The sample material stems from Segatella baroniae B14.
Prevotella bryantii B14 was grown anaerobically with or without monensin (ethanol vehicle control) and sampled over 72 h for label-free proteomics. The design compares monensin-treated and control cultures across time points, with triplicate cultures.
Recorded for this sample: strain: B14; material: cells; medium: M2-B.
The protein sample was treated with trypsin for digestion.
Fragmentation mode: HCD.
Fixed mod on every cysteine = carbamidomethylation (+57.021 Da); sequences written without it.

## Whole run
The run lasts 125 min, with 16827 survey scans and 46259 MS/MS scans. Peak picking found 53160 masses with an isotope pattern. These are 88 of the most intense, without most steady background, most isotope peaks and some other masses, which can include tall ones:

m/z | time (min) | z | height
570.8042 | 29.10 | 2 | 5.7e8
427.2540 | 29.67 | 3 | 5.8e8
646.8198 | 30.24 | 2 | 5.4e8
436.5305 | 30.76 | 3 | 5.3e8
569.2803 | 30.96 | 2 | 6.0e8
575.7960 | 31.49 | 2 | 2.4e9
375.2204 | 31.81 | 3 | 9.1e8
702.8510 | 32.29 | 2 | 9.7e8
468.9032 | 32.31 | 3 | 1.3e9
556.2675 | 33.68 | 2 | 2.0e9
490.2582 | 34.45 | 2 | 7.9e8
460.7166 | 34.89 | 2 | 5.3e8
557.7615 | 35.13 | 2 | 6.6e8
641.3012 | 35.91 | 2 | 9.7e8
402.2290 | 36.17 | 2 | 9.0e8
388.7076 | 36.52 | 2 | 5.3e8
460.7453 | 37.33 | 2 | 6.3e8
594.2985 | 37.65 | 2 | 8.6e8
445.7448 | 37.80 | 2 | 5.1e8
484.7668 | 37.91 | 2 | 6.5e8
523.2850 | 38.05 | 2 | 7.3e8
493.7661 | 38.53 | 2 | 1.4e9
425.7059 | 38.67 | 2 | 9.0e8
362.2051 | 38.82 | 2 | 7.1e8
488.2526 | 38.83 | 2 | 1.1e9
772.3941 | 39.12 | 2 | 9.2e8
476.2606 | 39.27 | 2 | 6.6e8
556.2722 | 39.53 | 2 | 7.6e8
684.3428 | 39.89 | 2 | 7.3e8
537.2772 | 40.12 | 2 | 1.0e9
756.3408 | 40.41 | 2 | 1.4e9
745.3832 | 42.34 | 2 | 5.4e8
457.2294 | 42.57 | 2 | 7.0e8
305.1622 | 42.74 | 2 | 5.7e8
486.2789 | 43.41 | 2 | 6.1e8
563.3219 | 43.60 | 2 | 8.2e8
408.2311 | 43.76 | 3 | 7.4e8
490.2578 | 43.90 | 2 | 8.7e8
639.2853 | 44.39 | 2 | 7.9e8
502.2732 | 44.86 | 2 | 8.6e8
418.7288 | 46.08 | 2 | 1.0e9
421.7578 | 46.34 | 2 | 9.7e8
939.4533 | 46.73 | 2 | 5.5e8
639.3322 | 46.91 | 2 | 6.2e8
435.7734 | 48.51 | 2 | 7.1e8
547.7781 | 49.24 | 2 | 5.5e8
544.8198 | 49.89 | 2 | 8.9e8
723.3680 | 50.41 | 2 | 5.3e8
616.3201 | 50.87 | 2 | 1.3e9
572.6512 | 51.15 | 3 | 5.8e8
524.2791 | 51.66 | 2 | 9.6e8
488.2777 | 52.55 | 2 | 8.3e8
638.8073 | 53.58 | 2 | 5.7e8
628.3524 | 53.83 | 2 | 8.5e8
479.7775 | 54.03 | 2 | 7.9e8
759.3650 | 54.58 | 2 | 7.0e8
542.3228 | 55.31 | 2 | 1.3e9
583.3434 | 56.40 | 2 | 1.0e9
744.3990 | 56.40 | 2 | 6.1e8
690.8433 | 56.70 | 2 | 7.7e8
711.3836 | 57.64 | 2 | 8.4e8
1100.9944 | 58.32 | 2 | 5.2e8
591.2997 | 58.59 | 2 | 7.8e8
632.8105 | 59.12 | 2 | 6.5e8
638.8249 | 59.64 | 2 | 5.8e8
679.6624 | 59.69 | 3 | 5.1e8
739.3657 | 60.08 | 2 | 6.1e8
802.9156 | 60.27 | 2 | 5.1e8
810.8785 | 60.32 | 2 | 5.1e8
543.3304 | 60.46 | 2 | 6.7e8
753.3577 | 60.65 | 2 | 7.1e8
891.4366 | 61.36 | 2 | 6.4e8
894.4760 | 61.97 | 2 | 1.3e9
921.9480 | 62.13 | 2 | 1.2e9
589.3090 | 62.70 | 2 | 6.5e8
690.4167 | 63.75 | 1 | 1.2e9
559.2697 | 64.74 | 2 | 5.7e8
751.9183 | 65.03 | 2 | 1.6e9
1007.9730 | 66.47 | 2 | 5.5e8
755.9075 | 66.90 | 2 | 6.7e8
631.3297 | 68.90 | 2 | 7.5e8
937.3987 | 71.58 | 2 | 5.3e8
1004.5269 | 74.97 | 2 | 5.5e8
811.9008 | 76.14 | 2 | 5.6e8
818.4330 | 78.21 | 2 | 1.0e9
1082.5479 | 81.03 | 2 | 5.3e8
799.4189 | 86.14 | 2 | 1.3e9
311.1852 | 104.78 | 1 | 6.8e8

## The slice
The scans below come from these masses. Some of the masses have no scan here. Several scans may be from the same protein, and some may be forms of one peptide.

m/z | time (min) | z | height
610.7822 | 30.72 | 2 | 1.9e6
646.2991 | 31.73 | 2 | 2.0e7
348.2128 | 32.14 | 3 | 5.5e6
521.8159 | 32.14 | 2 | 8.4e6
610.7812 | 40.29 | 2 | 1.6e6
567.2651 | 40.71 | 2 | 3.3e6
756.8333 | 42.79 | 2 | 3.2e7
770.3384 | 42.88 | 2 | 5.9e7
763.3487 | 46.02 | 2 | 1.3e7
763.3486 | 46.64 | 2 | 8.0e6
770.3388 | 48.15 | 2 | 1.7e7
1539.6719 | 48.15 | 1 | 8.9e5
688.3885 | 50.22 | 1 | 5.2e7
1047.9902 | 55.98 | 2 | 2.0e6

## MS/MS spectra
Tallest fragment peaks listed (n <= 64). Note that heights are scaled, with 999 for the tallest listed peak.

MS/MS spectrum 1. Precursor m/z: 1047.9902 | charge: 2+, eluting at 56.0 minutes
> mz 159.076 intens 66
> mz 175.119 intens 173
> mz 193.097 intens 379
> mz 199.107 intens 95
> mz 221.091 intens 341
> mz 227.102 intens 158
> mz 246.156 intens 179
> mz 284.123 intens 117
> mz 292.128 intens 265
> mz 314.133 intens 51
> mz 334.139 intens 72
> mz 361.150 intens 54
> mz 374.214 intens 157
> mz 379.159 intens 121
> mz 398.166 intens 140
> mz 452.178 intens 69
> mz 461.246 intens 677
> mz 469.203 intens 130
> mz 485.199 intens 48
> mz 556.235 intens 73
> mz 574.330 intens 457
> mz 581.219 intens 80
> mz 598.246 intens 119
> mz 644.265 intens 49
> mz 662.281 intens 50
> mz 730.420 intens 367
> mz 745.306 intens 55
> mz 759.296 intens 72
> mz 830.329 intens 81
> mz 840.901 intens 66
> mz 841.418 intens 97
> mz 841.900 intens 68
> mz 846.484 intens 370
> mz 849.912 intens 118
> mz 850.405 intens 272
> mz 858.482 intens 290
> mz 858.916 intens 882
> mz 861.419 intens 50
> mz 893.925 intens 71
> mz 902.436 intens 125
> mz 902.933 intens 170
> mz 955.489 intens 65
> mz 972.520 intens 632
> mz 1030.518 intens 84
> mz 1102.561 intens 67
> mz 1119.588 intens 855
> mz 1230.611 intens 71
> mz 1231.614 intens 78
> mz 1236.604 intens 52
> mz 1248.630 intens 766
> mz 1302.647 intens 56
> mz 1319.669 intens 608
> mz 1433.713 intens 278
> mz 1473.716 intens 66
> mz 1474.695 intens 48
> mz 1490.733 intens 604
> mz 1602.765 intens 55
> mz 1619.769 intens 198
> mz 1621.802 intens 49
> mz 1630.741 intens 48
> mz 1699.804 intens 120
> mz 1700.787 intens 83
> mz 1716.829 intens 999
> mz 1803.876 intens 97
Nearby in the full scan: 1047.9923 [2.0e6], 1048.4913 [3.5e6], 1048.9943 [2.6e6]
Labelled peaks:
1716.829 → y15
858.916 → y15^2
1119.588 → y9
1248.630 → y10
461.246 → y4
972.520 → y8
1319.669 → y11
1490.733 → y13
574.330 → y5
193.097 → a2
730.420 → y6
221.091 → b2
858.482 → y7
1433.713 → y12
850.405 → y15-NH3^2
292.128 → b3
1619.769 → y14
246.156 → y2
175.119 → y1
902.933 → y16^2 M+1
227.102 → int. PE
374.214 → y3
398.166 → int. PEGN
469.203 → int. PEGNA
902.436 → y16^2
379.159 → b4
1699.804 → y15-NH3
598.246 → int. PEGNAE
849.912 → y15-H2O^2
284.123 → int. PEG
199.107 → int. PE-CO
830.329 → b9-NH3
1231.614 → y10-NH3
759.296 → b8-NH3
893.925 → y16-NH3^2
1230.611 → y10-H2O
1102.561 → y9-NH3
1473.716 → y13-NH3
159.076 → int. AS
955.489 → y8-NH3
1302.647 → y11-NH3
361.150 → b4-H2O
314.133 → int. SPE
662.281 → b7
644.265 → b7-H2O
Peptide matches: {"GYASPEGNAEFNQK[+27.9949]LSQAR": "probable, 90%"}
Source protein: Putative immunoreactive 43 kDa antigen PG32 (PBR_2501, D8DZE1, Segatella baroniae)

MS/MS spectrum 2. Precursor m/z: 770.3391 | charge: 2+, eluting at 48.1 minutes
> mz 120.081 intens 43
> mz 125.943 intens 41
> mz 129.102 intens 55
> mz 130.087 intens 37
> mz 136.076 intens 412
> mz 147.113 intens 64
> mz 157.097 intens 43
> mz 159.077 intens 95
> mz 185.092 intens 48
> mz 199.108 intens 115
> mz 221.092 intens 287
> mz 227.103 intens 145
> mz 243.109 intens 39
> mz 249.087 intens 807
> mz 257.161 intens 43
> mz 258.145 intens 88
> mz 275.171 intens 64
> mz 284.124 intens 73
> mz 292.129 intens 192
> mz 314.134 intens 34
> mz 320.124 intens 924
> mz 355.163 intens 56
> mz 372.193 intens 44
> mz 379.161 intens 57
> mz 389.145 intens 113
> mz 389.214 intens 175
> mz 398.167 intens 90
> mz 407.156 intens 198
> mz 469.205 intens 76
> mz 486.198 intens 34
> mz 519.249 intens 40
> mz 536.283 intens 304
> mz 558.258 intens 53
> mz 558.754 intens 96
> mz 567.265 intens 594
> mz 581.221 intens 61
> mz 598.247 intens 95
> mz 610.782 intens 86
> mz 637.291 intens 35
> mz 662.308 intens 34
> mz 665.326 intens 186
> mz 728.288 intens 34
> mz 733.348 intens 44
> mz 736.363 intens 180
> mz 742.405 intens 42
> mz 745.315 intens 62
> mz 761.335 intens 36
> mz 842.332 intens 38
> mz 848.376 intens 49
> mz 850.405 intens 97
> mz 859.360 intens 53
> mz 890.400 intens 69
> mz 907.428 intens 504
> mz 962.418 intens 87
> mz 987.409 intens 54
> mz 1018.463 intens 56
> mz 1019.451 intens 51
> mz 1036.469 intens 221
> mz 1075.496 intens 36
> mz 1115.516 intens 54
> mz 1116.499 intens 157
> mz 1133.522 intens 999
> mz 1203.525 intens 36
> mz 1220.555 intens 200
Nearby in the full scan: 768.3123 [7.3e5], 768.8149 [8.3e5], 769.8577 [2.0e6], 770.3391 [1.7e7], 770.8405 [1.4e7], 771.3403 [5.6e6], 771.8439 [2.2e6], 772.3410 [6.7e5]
Labelled peaks:
1133.522 → y10
320.124 → b3
249.087 → b2
567.265 → y10^2
907.428 → y8
136.076 → immonium Y
536.283 → y4
221.092 → a2
1036.469 → y9
1220.555 → y11
407.156 → b4
292.129 → a3
665.326 → y5
736.363 → y6
389.214 → y3
1116.499 → y10-NH3
227.103 → int. PE
199.108 → int. PE-CO
389.145 → b4-H2O
850.405 → y7
558.754 → y10-NH3^2
159.077 → int. AS
598.247 → int. PEGNAE
398.167 → int. PEGN
258.145 → y2-NH3
610.782 → y11^2
469.205 → int. PEGNA
284.124 → int. PEG
890.400 → y8-NH3
275.171 → y2
147.113 → y1
379.161 → a4
1018.463 → y9-H2O
129.102 → y1-H2O
1115.516 → y10-H2O
558.258 → y10-H2O^2
1019.451 → y9-NH3
185.092 → int. SP
157.097 → int. SP-CO
257.161 → y2-H2O
120.081 → immonium F
243.109 → int. NQ
130.087 → y1-NH3
1203.525 → y11-NH3
761.335 → p-H2O^2
637.291 → y12-H2O^2
486.198 → b5-H2O
314.134 → int. SPE
Peptide matches: {"[+27.9949]-GYASPEGNAEFNQK": "probable, 90%"}
Source protein: Putative immunoreactive 43 kDa antigen PG32 (PBR_2501, D8DZE1, Segatella baroniae)

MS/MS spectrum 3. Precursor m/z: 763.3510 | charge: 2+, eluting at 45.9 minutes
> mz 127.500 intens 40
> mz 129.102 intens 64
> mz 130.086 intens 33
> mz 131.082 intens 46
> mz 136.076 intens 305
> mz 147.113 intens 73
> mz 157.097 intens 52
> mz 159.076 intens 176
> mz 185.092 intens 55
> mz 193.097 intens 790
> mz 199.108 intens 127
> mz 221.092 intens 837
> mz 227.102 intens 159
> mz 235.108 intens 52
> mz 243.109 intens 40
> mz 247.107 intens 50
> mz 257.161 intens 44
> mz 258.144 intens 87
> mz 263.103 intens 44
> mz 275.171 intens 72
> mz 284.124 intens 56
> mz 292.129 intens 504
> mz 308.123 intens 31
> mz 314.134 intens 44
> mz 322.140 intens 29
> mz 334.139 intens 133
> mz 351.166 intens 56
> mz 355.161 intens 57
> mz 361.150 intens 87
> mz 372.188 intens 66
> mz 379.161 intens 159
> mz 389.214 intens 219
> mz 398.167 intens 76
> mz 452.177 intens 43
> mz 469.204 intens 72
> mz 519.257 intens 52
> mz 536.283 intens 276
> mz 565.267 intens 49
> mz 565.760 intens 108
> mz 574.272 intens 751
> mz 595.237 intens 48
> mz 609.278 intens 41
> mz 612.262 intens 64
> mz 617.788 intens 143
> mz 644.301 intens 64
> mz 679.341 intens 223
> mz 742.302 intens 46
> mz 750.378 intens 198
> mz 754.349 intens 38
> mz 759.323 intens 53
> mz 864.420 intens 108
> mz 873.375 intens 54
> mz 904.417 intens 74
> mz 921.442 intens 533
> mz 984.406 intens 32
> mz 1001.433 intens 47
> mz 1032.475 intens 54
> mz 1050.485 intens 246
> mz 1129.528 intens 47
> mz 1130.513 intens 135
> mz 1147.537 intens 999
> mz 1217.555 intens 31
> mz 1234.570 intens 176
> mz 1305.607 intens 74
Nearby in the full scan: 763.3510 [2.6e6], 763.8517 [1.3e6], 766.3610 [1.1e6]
Relative to scan 2, this peptide measures about 13.98 Da lighter. The peaks in common include scan 2's y1, y2, y3 and y4.
Labelled peaks:
1147.537 → y10
221.092 → b2
193.097 → a2
574.272 → y10^2
921.442 → y8
292.129 → b3
136.076 → immonium Y
536.283 → y4
1050.485 → y9
679.341 → y5
389.214 → y3
750.378 → y6
1234.570 → y11
159.076 → int. AS
379.161 → b4
227.102 → int. PE
617.788 → y11^2
1130.513 → y10-NH3
199.108 → int. PE-CO
565.760 → y10-NH3^2
864.420 → y7
361.150 → b4-H2O
258.144 → y2-NH3
398.167 → int. PEGN
1305.607 → y12
904.417 → y8-NH3
147.113 → y1
469.204 → int. PEGNA
275.171 → y2
372.188 → y3-NH3
612.262 → int. PEGNAE[+14.0157]
644.301 → y12-H2O^2
129.102 → y1-H2O
284.124 → int. PEG
351.166 → a4
185.092 → int. SP
1032.475 → y9-H2O
235.108 → int. YA
157.097 → int. SP-CO
519.257 → y4-NH3
565.267 → y10-H2O^2
1129.528 → y10-H2O
131.082 → int. AS-CO
257.161 → y2-H2O
314.134 → int. SPE
609.278 → y11-NH3^2
243.109 → int. NQ
754.349 → p-H2O^2
130.086 → y1-NH3
322.140 → int. YAS
Peptide matches: {"GYASPEGNAE[+14.0157]FNQK": "probable, 90%"}
Source protein: Putative immunoreactive 43 kDa antigen PG32 (PBR_2501, D8DZE1, Segatella baroniae)

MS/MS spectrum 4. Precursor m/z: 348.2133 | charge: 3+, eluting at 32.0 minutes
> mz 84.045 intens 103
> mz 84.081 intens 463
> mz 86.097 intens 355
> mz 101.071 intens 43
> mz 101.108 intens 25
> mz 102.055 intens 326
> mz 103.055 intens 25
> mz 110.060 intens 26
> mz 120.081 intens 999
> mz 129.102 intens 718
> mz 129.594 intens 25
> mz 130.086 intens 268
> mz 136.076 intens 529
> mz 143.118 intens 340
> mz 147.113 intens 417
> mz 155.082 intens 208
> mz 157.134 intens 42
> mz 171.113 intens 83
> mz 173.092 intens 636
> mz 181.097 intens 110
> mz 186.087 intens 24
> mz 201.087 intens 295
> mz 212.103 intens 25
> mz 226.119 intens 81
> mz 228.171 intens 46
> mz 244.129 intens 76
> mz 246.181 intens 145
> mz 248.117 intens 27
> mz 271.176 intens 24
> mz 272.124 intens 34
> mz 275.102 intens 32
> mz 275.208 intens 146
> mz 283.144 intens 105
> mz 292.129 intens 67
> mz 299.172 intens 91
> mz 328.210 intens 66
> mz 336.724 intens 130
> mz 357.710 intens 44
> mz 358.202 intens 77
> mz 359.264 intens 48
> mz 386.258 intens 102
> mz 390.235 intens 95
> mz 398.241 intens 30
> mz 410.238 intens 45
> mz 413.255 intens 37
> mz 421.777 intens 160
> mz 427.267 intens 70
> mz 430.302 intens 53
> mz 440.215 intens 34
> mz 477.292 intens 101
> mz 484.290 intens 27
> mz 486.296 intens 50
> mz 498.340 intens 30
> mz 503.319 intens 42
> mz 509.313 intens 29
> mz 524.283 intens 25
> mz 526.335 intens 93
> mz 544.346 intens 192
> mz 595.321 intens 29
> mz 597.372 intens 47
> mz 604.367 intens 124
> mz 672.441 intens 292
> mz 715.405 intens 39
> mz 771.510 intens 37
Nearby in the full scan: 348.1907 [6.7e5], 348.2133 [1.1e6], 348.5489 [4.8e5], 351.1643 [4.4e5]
Labelled peaks:
129.102 → y1-H2O
173.092 → a2
84.081 → immonium K-NH3
147.113 → y1
86.097 → immonium L/I
102.055 → immonium E
201.087 → b2
672.441 → y6
130.086 → y1-NH3
544.346 → y5
421.777 → y8^2
246.181 → y2
336.724 → y6^2
84.045 → immonium E-H2O
386.258 → y7^2
477.292 → y9-H2O^2
299.172 → int. NAL
244.129 → a3
427.267 → int. KNAL
328.210 → y6-NH3^2
430.302 → y4
486.296 → y9^2
359.264 → y3
228.171 → y2-H2O
771.510 → y7
272.124 → b3
398.241 → int. NALV
595.321 → b6-H2O
101.108 → immonium K
Peptide matches: {"AEAVKNALVK": "confident, 99%"}
Source protein: Putative immunoreactive 43 kDa antigen PG32 (PBR_2501, D8DZE1, Segatella baroniae)

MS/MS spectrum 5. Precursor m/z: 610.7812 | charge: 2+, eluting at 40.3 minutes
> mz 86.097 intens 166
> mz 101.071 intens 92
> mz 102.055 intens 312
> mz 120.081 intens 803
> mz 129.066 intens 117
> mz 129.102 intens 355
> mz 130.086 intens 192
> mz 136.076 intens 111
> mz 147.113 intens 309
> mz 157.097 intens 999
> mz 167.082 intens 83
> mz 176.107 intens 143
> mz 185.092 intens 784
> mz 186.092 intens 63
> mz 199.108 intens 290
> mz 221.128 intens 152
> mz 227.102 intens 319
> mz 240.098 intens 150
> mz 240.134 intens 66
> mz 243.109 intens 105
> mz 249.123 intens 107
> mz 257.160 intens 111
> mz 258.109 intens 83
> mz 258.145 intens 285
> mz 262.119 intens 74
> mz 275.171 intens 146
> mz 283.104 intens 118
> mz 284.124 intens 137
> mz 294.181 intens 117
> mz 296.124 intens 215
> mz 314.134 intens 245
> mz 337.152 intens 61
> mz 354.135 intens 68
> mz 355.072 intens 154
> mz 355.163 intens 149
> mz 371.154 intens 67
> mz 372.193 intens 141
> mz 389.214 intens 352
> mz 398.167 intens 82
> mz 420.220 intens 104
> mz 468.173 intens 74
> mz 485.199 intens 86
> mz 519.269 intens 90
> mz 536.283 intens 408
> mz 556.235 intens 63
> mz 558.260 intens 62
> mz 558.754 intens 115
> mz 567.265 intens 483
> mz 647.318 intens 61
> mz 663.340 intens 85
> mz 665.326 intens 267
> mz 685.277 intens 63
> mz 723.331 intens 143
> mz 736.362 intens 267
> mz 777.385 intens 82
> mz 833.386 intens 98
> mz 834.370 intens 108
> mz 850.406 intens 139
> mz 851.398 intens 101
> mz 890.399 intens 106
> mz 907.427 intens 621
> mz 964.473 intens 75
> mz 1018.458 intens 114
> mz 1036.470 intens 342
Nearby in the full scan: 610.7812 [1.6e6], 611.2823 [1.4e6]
Compared with scan 3, this peptide measures about 305.14 Da lighter. The peaks in common include that scan's y1, y2, y3 and y4.
Labelled peaks:
157.097 → a2
120.081 → immonium F
185.092 → b2
907.427 → y8
567.265 → y10^2
536.283 → y4
129.102 → y1-H2O
389.214 → y3
1036.470 → y9
227.102 → int. PE
102.055 → immonium E
147.113 → y1
199.108 → int. PE-CO
258.145 → y2-NH3
736.362 → y6
665.326 → y5
314.134 → b3
296.124 → b3-H2O
130.086 → y1-NH3
275.171 → y2
850.406 → y7
284.124 → int. PEG
558.754 → y10-NH3^2
1018.458 → y9-H2O
257.160 → y2-H2O
890.399 → y8-NH3
243.109 → int. NQ
833.386 → y7-NH3
101.071 → immonium Q
485.199 → b5
167.082 → b2-H2O
398.167 → int. PEGN
468.173 → b5-NH3
262.119 → int. FN
371.154 → b4
556.235 → b6
685.277 → b7
558.260 → y10-H2O^2
647.318 → y5-H2O
Peptide matches: {"SPEGNAEFNQK": "confident, 99%"}
Source protein: Putative immunoreactive 43 kDa antigen PG32 (PBR_2501, D8DZE1, Segatella baroniae)

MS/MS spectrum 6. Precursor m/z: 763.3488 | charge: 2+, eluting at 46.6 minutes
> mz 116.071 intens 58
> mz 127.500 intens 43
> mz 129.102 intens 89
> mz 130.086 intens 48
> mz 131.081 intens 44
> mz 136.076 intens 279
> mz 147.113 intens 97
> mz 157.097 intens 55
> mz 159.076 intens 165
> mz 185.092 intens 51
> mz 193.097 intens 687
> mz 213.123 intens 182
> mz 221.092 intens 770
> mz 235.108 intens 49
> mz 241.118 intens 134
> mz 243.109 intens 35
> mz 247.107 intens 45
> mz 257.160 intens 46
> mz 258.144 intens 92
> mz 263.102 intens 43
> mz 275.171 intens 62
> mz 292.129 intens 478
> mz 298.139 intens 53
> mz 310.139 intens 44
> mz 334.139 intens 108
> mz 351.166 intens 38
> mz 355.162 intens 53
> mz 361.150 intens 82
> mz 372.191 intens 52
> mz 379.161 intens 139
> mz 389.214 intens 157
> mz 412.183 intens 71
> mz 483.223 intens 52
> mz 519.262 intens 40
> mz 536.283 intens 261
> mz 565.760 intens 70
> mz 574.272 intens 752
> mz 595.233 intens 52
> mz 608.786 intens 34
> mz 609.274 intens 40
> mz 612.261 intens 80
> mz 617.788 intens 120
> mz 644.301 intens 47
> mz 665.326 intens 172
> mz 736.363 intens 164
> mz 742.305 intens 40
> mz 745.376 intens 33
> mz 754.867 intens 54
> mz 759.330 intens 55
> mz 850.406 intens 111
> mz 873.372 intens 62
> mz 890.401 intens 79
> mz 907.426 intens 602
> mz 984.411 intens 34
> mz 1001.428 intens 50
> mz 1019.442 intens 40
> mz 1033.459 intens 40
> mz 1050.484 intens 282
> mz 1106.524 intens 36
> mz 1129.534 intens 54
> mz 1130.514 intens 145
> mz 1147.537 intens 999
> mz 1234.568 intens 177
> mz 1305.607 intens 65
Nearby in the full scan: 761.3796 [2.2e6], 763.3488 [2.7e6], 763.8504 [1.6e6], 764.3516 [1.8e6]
Same precursor as scan 3. A modification may sit on another residue here, which would move the fragments between the two sites. Recurring here: scan 3's y3, y4, y9, y10, y10^2, y11, y11^2 and y12.
Labelled peaks:
1147.537 → y10
221.092 → b2
574.272 → y10^2
193.097 → a2
907.426 → y8
292.129 → b3
1050.484 → y9
136.076 → immonium Y
536.283 → y4
213.123 → int. PE[+14.0157]-CO
1234.568 → y11
665.326 → y5
159.076 → int. AS
736.363 → y6
389.214 → y3
1130.514 → y10-NH3
379.161 → b4
241.118 → int. PE[+14.0157]
617.788 → y11^2
850.406 → y7
147.113 → y1
258.144 → y2-NH3
129.102 → y1-H2O
361.150 → b4-H2O
612.261 → int. PE[+14.0157]GNAE
890.401 → y8-NH3
412.183 → int. PE[+14.0157]GN
565.760 → y10-NH3^2
1305.607 → y12
275.171 → y2
157.097 → int. SP-CO
1129.534 → y10-H2O
298.139 → int. PE[+14.0157]G
483.223 → int. PE[+14.0157]GNA
372.191 → y3-NH3
185.092 → int. SP
235.108 → int. YA
130.086 → y1-NH3
644.301 → y12-H2O^2
257.160 → y2-H2O
131.081 → int. AS-CO
1033.459 → y9-NH3
609.274 → y11-NH3^2
351.166 → a4
243.109 → int. NQ
608.786 → y11-H2O^2
Peptide matches: {"GYASPE[+14.0157]GNAEFNQK": "probable, 90%"}
Source protein: Putative immunoreactive 43 kDa antigen PG32 (PBR_2501, D8DZE1, Segatella baroniae)

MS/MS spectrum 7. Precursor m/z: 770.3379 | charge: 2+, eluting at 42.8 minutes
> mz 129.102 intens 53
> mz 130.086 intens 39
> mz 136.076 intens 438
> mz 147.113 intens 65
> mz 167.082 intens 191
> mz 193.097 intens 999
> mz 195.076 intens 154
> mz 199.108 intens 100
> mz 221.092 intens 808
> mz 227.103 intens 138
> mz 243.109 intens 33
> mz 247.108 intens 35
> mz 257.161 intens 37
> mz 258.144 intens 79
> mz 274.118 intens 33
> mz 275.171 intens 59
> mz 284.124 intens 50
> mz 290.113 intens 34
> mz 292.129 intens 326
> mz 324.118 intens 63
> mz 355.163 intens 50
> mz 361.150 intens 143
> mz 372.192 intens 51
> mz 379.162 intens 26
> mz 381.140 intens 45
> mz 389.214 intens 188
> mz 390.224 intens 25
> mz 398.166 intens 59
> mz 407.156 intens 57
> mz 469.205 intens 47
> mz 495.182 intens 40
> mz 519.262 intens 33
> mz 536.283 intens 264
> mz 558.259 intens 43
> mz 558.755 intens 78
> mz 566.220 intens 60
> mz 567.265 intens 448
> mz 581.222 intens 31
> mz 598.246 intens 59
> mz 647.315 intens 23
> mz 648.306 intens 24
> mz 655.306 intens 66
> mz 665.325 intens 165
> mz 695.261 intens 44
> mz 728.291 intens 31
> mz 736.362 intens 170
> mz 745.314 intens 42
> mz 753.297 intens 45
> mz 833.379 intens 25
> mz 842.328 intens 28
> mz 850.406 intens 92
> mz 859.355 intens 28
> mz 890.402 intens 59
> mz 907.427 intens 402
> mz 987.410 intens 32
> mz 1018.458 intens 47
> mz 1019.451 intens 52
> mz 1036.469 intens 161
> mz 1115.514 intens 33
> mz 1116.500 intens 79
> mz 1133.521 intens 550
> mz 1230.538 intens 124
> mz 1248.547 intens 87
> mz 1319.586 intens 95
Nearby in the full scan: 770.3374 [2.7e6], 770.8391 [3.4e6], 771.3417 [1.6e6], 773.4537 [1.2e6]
The same precursor as scan 2, but 5 min earlier. A modification may sit on another residue here, which would move the fragments between the two sites. Recurring here: scan 2's y4, y5, y6, y7, y8, y9, y10 and y10^2.
Labelled peaks:
193.097 → a2
221.092 → b2
1133.521 → y10
567.265 → y10^2
136.076 → immonium Y
907.427 → y8
292.129 → b3
536.283 → y4
389.214 → y3
736.362 → y6
665.325 → y5
1036.469 → y9
227.103 → int. PE
1230.538 → y11-H2O
199.108 → int. PE-CO
1319.586 → y12
850.406 → y7
1248.547 → y11
258.144 → y2-NH3
1116.500 → y10-NH3
558.755 → y10-NH3^2
147.113 → y1
398.166 → int. PEGN
275.171 → y2
890.402 → y8-NH3
598.246 → int. PEGNAE
407.156 → b4
129.102 → y1-H2O
1019.451 → y9-NH3
372.192 → y3-NH3
284.124 → int. AS[+27.9949]P
1018.458 → y9-H2O
469.205 → int. PEGNA
558.259 → y10-H2O^2
130.086 → y1-NH3
257.161 → y2-H2O
274.118 → b3-H2O
243.109 → int. NQ
1115.514 → y10-H2O
379.162 → a4
833.379 → y7-NH3
647.315 → y5-H2O
Peptide matches: {"GYAS[+27.9949]PEGNAEFNQK": "probable, 90%"}
Source protein: Putative immunoreactive 43 kDa antigen PG32 (PBR_2501, D8DZE1, Segatella baroniae)

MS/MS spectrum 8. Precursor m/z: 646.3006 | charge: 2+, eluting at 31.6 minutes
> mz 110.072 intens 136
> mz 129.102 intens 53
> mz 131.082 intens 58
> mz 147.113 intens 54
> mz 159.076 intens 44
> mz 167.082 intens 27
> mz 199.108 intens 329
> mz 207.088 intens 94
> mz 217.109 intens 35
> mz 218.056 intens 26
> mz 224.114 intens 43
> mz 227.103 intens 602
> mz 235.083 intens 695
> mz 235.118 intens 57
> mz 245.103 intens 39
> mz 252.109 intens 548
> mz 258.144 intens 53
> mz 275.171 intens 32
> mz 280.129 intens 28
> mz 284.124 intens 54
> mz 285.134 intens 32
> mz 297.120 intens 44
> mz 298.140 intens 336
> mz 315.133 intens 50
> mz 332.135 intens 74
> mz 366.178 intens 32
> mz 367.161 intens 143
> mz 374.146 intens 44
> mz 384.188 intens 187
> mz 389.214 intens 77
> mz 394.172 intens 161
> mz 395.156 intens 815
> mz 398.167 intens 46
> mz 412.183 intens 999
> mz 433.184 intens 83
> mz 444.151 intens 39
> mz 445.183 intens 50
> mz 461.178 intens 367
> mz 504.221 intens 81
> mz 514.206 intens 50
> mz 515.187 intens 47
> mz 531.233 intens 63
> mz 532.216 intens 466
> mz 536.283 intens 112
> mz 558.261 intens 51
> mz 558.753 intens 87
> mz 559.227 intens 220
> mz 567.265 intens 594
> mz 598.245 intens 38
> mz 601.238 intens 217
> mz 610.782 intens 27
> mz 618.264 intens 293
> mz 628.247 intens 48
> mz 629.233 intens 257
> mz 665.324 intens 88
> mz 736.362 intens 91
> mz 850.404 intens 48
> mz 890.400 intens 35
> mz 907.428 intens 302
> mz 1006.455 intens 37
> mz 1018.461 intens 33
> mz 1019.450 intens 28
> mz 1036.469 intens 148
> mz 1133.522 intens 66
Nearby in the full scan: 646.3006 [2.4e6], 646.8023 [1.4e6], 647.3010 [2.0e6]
Relative to scan 5, this peptide measures about 71.04 Da heavier. Shared peaks include scan 5's y3, y4, y5, y6, y7, y8, y9 and y10^2.
Labelled peaks:
567.265 → y10^2
907.428 → y8
1036.469 → y9
367.161 → b4-H2O
536.283 → y4
736.362 → y6
665.324 → y5
558.753 → y10-NH3^2
389.214 → y3
1133.522 → y10
131.082 → a2
147.113 → y1
284.124 → int. PEG
258.144 → y2-NH3
129.102 → y1-H2O
558.261 → y10-H2O^2
315.133 → int. NAE
850.404 → y7
398.167 → int. PEGN
159.076 → b2
297.120 → int. NAE-H2O
598.245 → int. PEGNAE
890.400 → y8-NH3
1018.461 → y9-H2O
275.171 → y2
1019.450 → y9-NH3
610.782 → y11^2
Peptide matches: {"ASPEGNAEFNQK": "confident, 99%"}
Source protein: Putative immunoreactive 43 kDa antigen PG32 (PBR_2501, D8DZE1, Segatella baroniae)

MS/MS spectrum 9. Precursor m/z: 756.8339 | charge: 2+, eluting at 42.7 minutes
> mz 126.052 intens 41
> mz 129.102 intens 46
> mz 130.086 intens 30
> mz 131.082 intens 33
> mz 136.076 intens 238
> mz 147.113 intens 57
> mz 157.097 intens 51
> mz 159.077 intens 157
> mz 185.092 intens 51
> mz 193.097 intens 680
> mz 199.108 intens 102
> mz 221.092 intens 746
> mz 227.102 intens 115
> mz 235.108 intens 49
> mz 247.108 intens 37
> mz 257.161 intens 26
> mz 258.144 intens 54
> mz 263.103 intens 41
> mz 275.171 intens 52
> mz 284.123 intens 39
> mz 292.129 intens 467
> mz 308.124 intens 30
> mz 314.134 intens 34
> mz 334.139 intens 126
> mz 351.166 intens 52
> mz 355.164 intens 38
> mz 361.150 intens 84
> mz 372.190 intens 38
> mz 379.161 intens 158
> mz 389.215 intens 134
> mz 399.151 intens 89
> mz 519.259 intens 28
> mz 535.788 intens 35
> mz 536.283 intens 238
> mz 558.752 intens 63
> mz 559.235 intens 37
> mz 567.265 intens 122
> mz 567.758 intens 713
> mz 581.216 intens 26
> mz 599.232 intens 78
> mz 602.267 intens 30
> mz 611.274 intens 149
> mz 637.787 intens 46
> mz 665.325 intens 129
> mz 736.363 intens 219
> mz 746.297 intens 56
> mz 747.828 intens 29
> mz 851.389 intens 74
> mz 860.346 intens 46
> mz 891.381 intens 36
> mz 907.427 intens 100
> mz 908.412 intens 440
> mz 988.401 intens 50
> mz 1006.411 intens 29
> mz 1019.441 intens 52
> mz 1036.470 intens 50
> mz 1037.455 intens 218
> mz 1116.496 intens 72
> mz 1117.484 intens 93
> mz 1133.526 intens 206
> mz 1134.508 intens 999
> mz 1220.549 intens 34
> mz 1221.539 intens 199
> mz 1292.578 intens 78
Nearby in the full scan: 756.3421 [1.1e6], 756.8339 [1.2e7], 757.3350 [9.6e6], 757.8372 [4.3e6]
Relative to scan 6, the neutral mass is about 13.03 Da lighter. Recurring here: scan 6's b3, b4, y1, y2, y3, y4, y5 and y6. Moved by the same mass, divided by the ion's charge: scan 6's y9 to 1037.455, y10 to 1134.508, y10^2 to 567.758, y11 to 1221.539, y11^2 to 611.274.
Labelled peaks:
1134.508 → y10
221.092 → b2
567.758 → y10^2
193.097 → a2
292.129 → b3
908.412 → y8
536.283 → y4
136.076 → immonium Y
736.363 → y6
1037.455 → y9
1221.539 → y11
379.161 → b4
159.077 → int. AS
611.274 → y11^2
389.215 → y3
665.325 → y5
227.102 → int. PE
199.108 → int. PE-CO
1117.484 → y10-NH3
399.151 → int. PEGN[+0.9840]
361.150 → b4-H2O
599.232 → int. PEGN[+0.9840]AE
1292.578 → y12
851.389 → y7
1116.496 → y10-H2O
558.752 → y10-H2O^2
147.113 → y1
258.144 → y2-NH3
275.171 → y2
351.166 → a4
1019.441 → y9-H2O
157.097 → int. SP-CO
185.092 → int. SP
235.108 → int. YA
129.102 → y1-H2O
637.787 → y12-H2O^2
284.123 → int. PEG
372.190 → y3-NH3
891.381 → y8-NH3
314.134 → int. SPE
131.082 → int. AS-CO
130.086 → y1-NH3
602.267 → y11-H2O^2
747.828 → p-H2O^2
519.259 → y4-NH3
257.161 → y2-H2O
Peptide matches: {"GYASPEGN[+0.9840]AEFNQK": "confident, 99%"}
Source protein: Putative immunoreactive 43 kDa antigen PG32 (PBR_2501, D8DZE1, Segatella baroniae)

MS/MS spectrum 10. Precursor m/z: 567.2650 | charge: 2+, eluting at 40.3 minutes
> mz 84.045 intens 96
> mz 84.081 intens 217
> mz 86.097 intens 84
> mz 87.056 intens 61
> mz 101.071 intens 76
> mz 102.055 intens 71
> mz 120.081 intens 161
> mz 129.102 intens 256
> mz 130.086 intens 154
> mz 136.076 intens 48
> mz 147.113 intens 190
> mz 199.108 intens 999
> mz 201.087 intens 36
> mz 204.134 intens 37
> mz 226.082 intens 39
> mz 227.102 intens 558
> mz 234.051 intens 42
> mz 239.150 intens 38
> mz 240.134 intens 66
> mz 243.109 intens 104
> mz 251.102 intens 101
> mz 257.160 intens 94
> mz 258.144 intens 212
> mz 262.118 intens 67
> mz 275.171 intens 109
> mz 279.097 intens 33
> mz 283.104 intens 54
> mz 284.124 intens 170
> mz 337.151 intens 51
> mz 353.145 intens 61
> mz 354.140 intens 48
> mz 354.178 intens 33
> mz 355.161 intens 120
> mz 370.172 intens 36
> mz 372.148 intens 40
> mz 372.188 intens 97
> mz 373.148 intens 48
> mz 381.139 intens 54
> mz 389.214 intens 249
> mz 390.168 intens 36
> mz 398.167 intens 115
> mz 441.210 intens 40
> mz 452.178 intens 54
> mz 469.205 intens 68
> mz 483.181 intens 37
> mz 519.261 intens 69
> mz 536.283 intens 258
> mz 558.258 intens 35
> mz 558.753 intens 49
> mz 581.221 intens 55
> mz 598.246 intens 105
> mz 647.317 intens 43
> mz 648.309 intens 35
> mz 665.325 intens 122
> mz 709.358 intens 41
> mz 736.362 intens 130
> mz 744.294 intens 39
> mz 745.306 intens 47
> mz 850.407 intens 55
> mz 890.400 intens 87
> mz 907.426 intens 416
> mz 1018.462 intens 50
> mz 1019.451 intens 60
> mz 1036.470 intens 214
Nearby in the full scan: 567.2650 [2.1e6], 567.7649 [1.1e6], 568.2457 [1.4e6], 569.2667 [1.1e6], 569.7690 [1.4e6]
Against scan 5, the neutral mass is about 87.03 Da lighter. The peaks in common include scan 5's y2, y3, y4, y5, y6, y7, y8 and y9. Moved by the same mass: scan 5's b3 to 227.102 (b2 here), b4 to 284.124 (b3 here), b5 to 398.167 (b4 here), b6 to 469.205 (b5 here), b7 to 598.246 (b6 here).
Labelled peaks:
199.108 → a2
227.102 → b2
907.426 → y8
536.283 → y4
129.102 → y1-H2O
389.214 → y3
84.081 → immonium K-NH3
1036.470 → y9
258.144 → y2-NH3
147.113 → y1
284.124 → b3
120.081 → immonium F
130.086 → y1-NH3
736.362 → y6
665.325 → y5
398.167 → b4
275.171 → y2
598.246 → b6
243.109 → int. NQ
372.188 → y3-NH3
84.045 → immonium E-H2O
257.160 → y2-H2O
890.400 → y8-NH3
101.071 → immonium Q
102.055 → immonium E
519.261 → y4-NH3
469.205 → b5
262.118 → int. FN
87.056 → immonium N
1019.451 → y9-NH3
581.221 → b6-NH3
850.407 → y7
381.139 → b4-NH3
452.178 → b5-NH3
1018.462 → y9-H2O
558.753 → p-NH3^2
647.317 → y5-H2O
372.148 → int. EGNA
441.210 → a5
201.087 → int. AE
370.172 → a4
558.258 → p-H2O^2
Peptide matches: {"PEGNAEFNQK": "confident, 99%"}
Source protein: Putative immunoreactive 43 kDa antigen PG32 (PBR_2501, D8DZE1, Segatella baroniae)

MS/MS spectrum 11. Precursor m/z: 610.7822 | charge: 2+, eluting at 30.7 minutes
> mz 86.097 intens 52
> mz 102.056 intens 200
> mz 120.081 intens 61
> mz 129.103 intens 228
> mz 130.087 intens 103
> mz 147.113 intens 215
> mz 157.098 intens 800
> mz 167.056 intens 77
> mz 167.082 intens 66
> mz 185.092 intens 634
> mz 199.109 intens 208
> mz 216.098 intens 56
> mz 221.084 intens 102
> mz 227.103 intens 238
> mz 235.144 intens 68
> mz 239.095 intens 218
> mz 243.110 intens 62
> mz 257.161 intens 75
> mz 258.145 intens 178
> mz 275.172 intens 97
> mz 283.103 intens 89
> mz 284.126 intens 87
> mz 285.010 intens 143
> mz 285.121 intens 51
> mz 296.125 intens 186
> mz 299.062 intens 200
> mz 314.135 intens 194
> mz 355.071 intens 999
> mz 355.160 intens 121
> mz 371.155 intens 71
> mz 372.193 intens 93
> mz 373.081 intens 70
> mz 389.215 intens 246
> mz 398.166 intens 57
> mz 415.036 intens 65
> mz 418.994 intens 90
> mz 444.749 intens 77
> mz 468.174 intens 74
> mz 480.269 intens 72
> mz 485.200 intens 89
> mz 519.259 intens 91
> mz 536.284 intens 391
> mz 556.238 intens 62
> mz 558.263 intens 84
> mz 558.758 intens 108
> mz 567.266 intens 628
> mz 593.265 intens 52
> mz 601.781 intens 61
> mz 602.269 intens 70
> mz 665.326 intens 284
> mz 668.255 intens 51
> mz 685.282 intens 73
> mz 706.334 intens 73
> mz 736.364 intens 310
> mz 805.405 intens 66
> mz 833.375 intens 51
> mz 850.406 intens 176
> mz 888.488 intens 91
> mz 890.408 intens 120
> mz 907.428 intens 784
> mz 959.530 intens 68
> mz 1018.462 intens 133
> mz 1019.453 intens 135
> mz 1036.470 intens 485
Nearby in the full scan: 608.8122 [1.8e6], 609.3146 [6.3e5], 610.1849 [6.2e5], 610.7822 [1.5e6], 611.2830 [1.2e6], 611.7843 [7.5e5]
Same precursor as scan 5, but 10 min earlier. The peaks in common include that scan's y3, y4, y5, y6, y7, y8, y9 and y10^2.
Labelled peaks:
157.098 → a2
907.428 → y8
185.092 → b2
567.266 → y10^2
1036.470 → y9
536.284 → y4
736.364 → y6
665.326 → y5
389.215 → y3
227.103 → int. PE
129.103 → y1-H2O
147.113 → y1
199.109 → int. PE-CO
102.056 → immonium E
314.135 → b3
296.125 → b3-H2O
258.145 → y2-NH3
850.406 → y7
1019.453 → y9-NH3
1018.462 → y9-H2O
890.408 → y8-NH3
558.758 → y10-NH3^2
130.087 → y1-NH3
275.172 → y2
519.259 → y4-NH3
485.200 → b5
284.126 → int. PEG
558.263 → y10-H2O^2
257.161 → y2-H2O
468.174 → b5-NH3
685.282 → b7
371.155 → b4
602.269 → p-NH3^2
167.082 → b2-H2O
556.238 → b6
243.110 → int. NQ
601.781 → p-H2O^2
120.081 → immonium F
398.166 → int. PEGN
668.255 → b7-NH3
833.375 → y7-NH3
Peptide matches: {"SPEGNAEFNQK": "confident, 99%"}
Source protein: Putative immunoreactive 43 kDa antigen PG32 (PBR_2501, D8DZE1, Segatella baroniae)

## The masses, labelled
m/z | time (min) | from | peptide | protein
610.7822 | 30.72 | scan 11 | SPEGNAEFNQK | Putative immunoreactive 43 kDa antigen PG32 (D8DZE1)
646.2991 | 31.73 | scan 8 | ASPEGNAEFNQK | Putative immunoreactive 43 kDa antigen PG32 (D8DZE1)
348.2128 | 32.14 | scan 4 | AEAVKNALVK | Putative immunoreactive 43 kDa antigen PG32 (D8DZE1)
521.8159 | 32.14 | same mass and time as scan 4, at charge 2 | AEAVKNALVK | Putative immunoreactive 43 kDa antigen PG32 (D8DZE1)
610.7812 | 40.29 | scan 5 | SPEGNAEFNQK | Putative immunoreactive 43 kDa antigen PG32 (D8DZE1)
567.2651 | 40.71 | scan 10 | PEGNAEFNQK | Putative immunoreactive 43 kDa antigen PG32 (D8DZE1)
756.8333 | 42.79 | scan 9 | GYASPEGN[+0.9840]AEFNQK | Putative immunoreactive 43 kDa antigen PG32 (D8DZE1)
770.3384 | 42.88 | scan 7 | GYAS[+27.9949]PEGNAEFNQK | Putative immunoreactive 43 kDa antigen PG32 (D8DZE1)
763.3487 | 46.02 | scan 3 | GYASPEGNAE[+14.0157]FNQK | Putative immunoreactive 43 kDa antigen PG32 (D8DZE1)
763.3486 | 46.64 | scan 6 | GYASPE[+14.0157]GNAEFNQK | Putative immunoreactive 43 kDa antigen PG32 (D8DZE1)
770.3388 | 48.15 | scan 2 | [+27.9949]-GYASPEGNAEFNQK | Putative immunoreactive 43 kDa antigen PG32 (D8DZE1)
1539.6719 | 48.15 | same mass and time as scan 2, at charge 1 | [+27.9949]-GYASPEGNAEFNQK | Putative immunoreactive 43 kDa antigen PG32 (D8DZE1)
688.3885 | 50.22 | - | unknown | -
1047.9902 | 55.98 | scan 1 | GYASPEGNAEFNQK[+27.9949]LSQAR | Putative immunoreactive 43 kDa antigen PG32 (D8DZE1)

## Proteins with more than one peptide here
- Scans 1, 2, 3, 4, 5, 6, 7, 8, 9, 10 and 11: 6 peptides of Putative immunoreactive 43 kDa antigen PG32 (PBR_2501, D8DZE1, Segatella baroniae). These scans cover residues 312-340 of its 378 residues.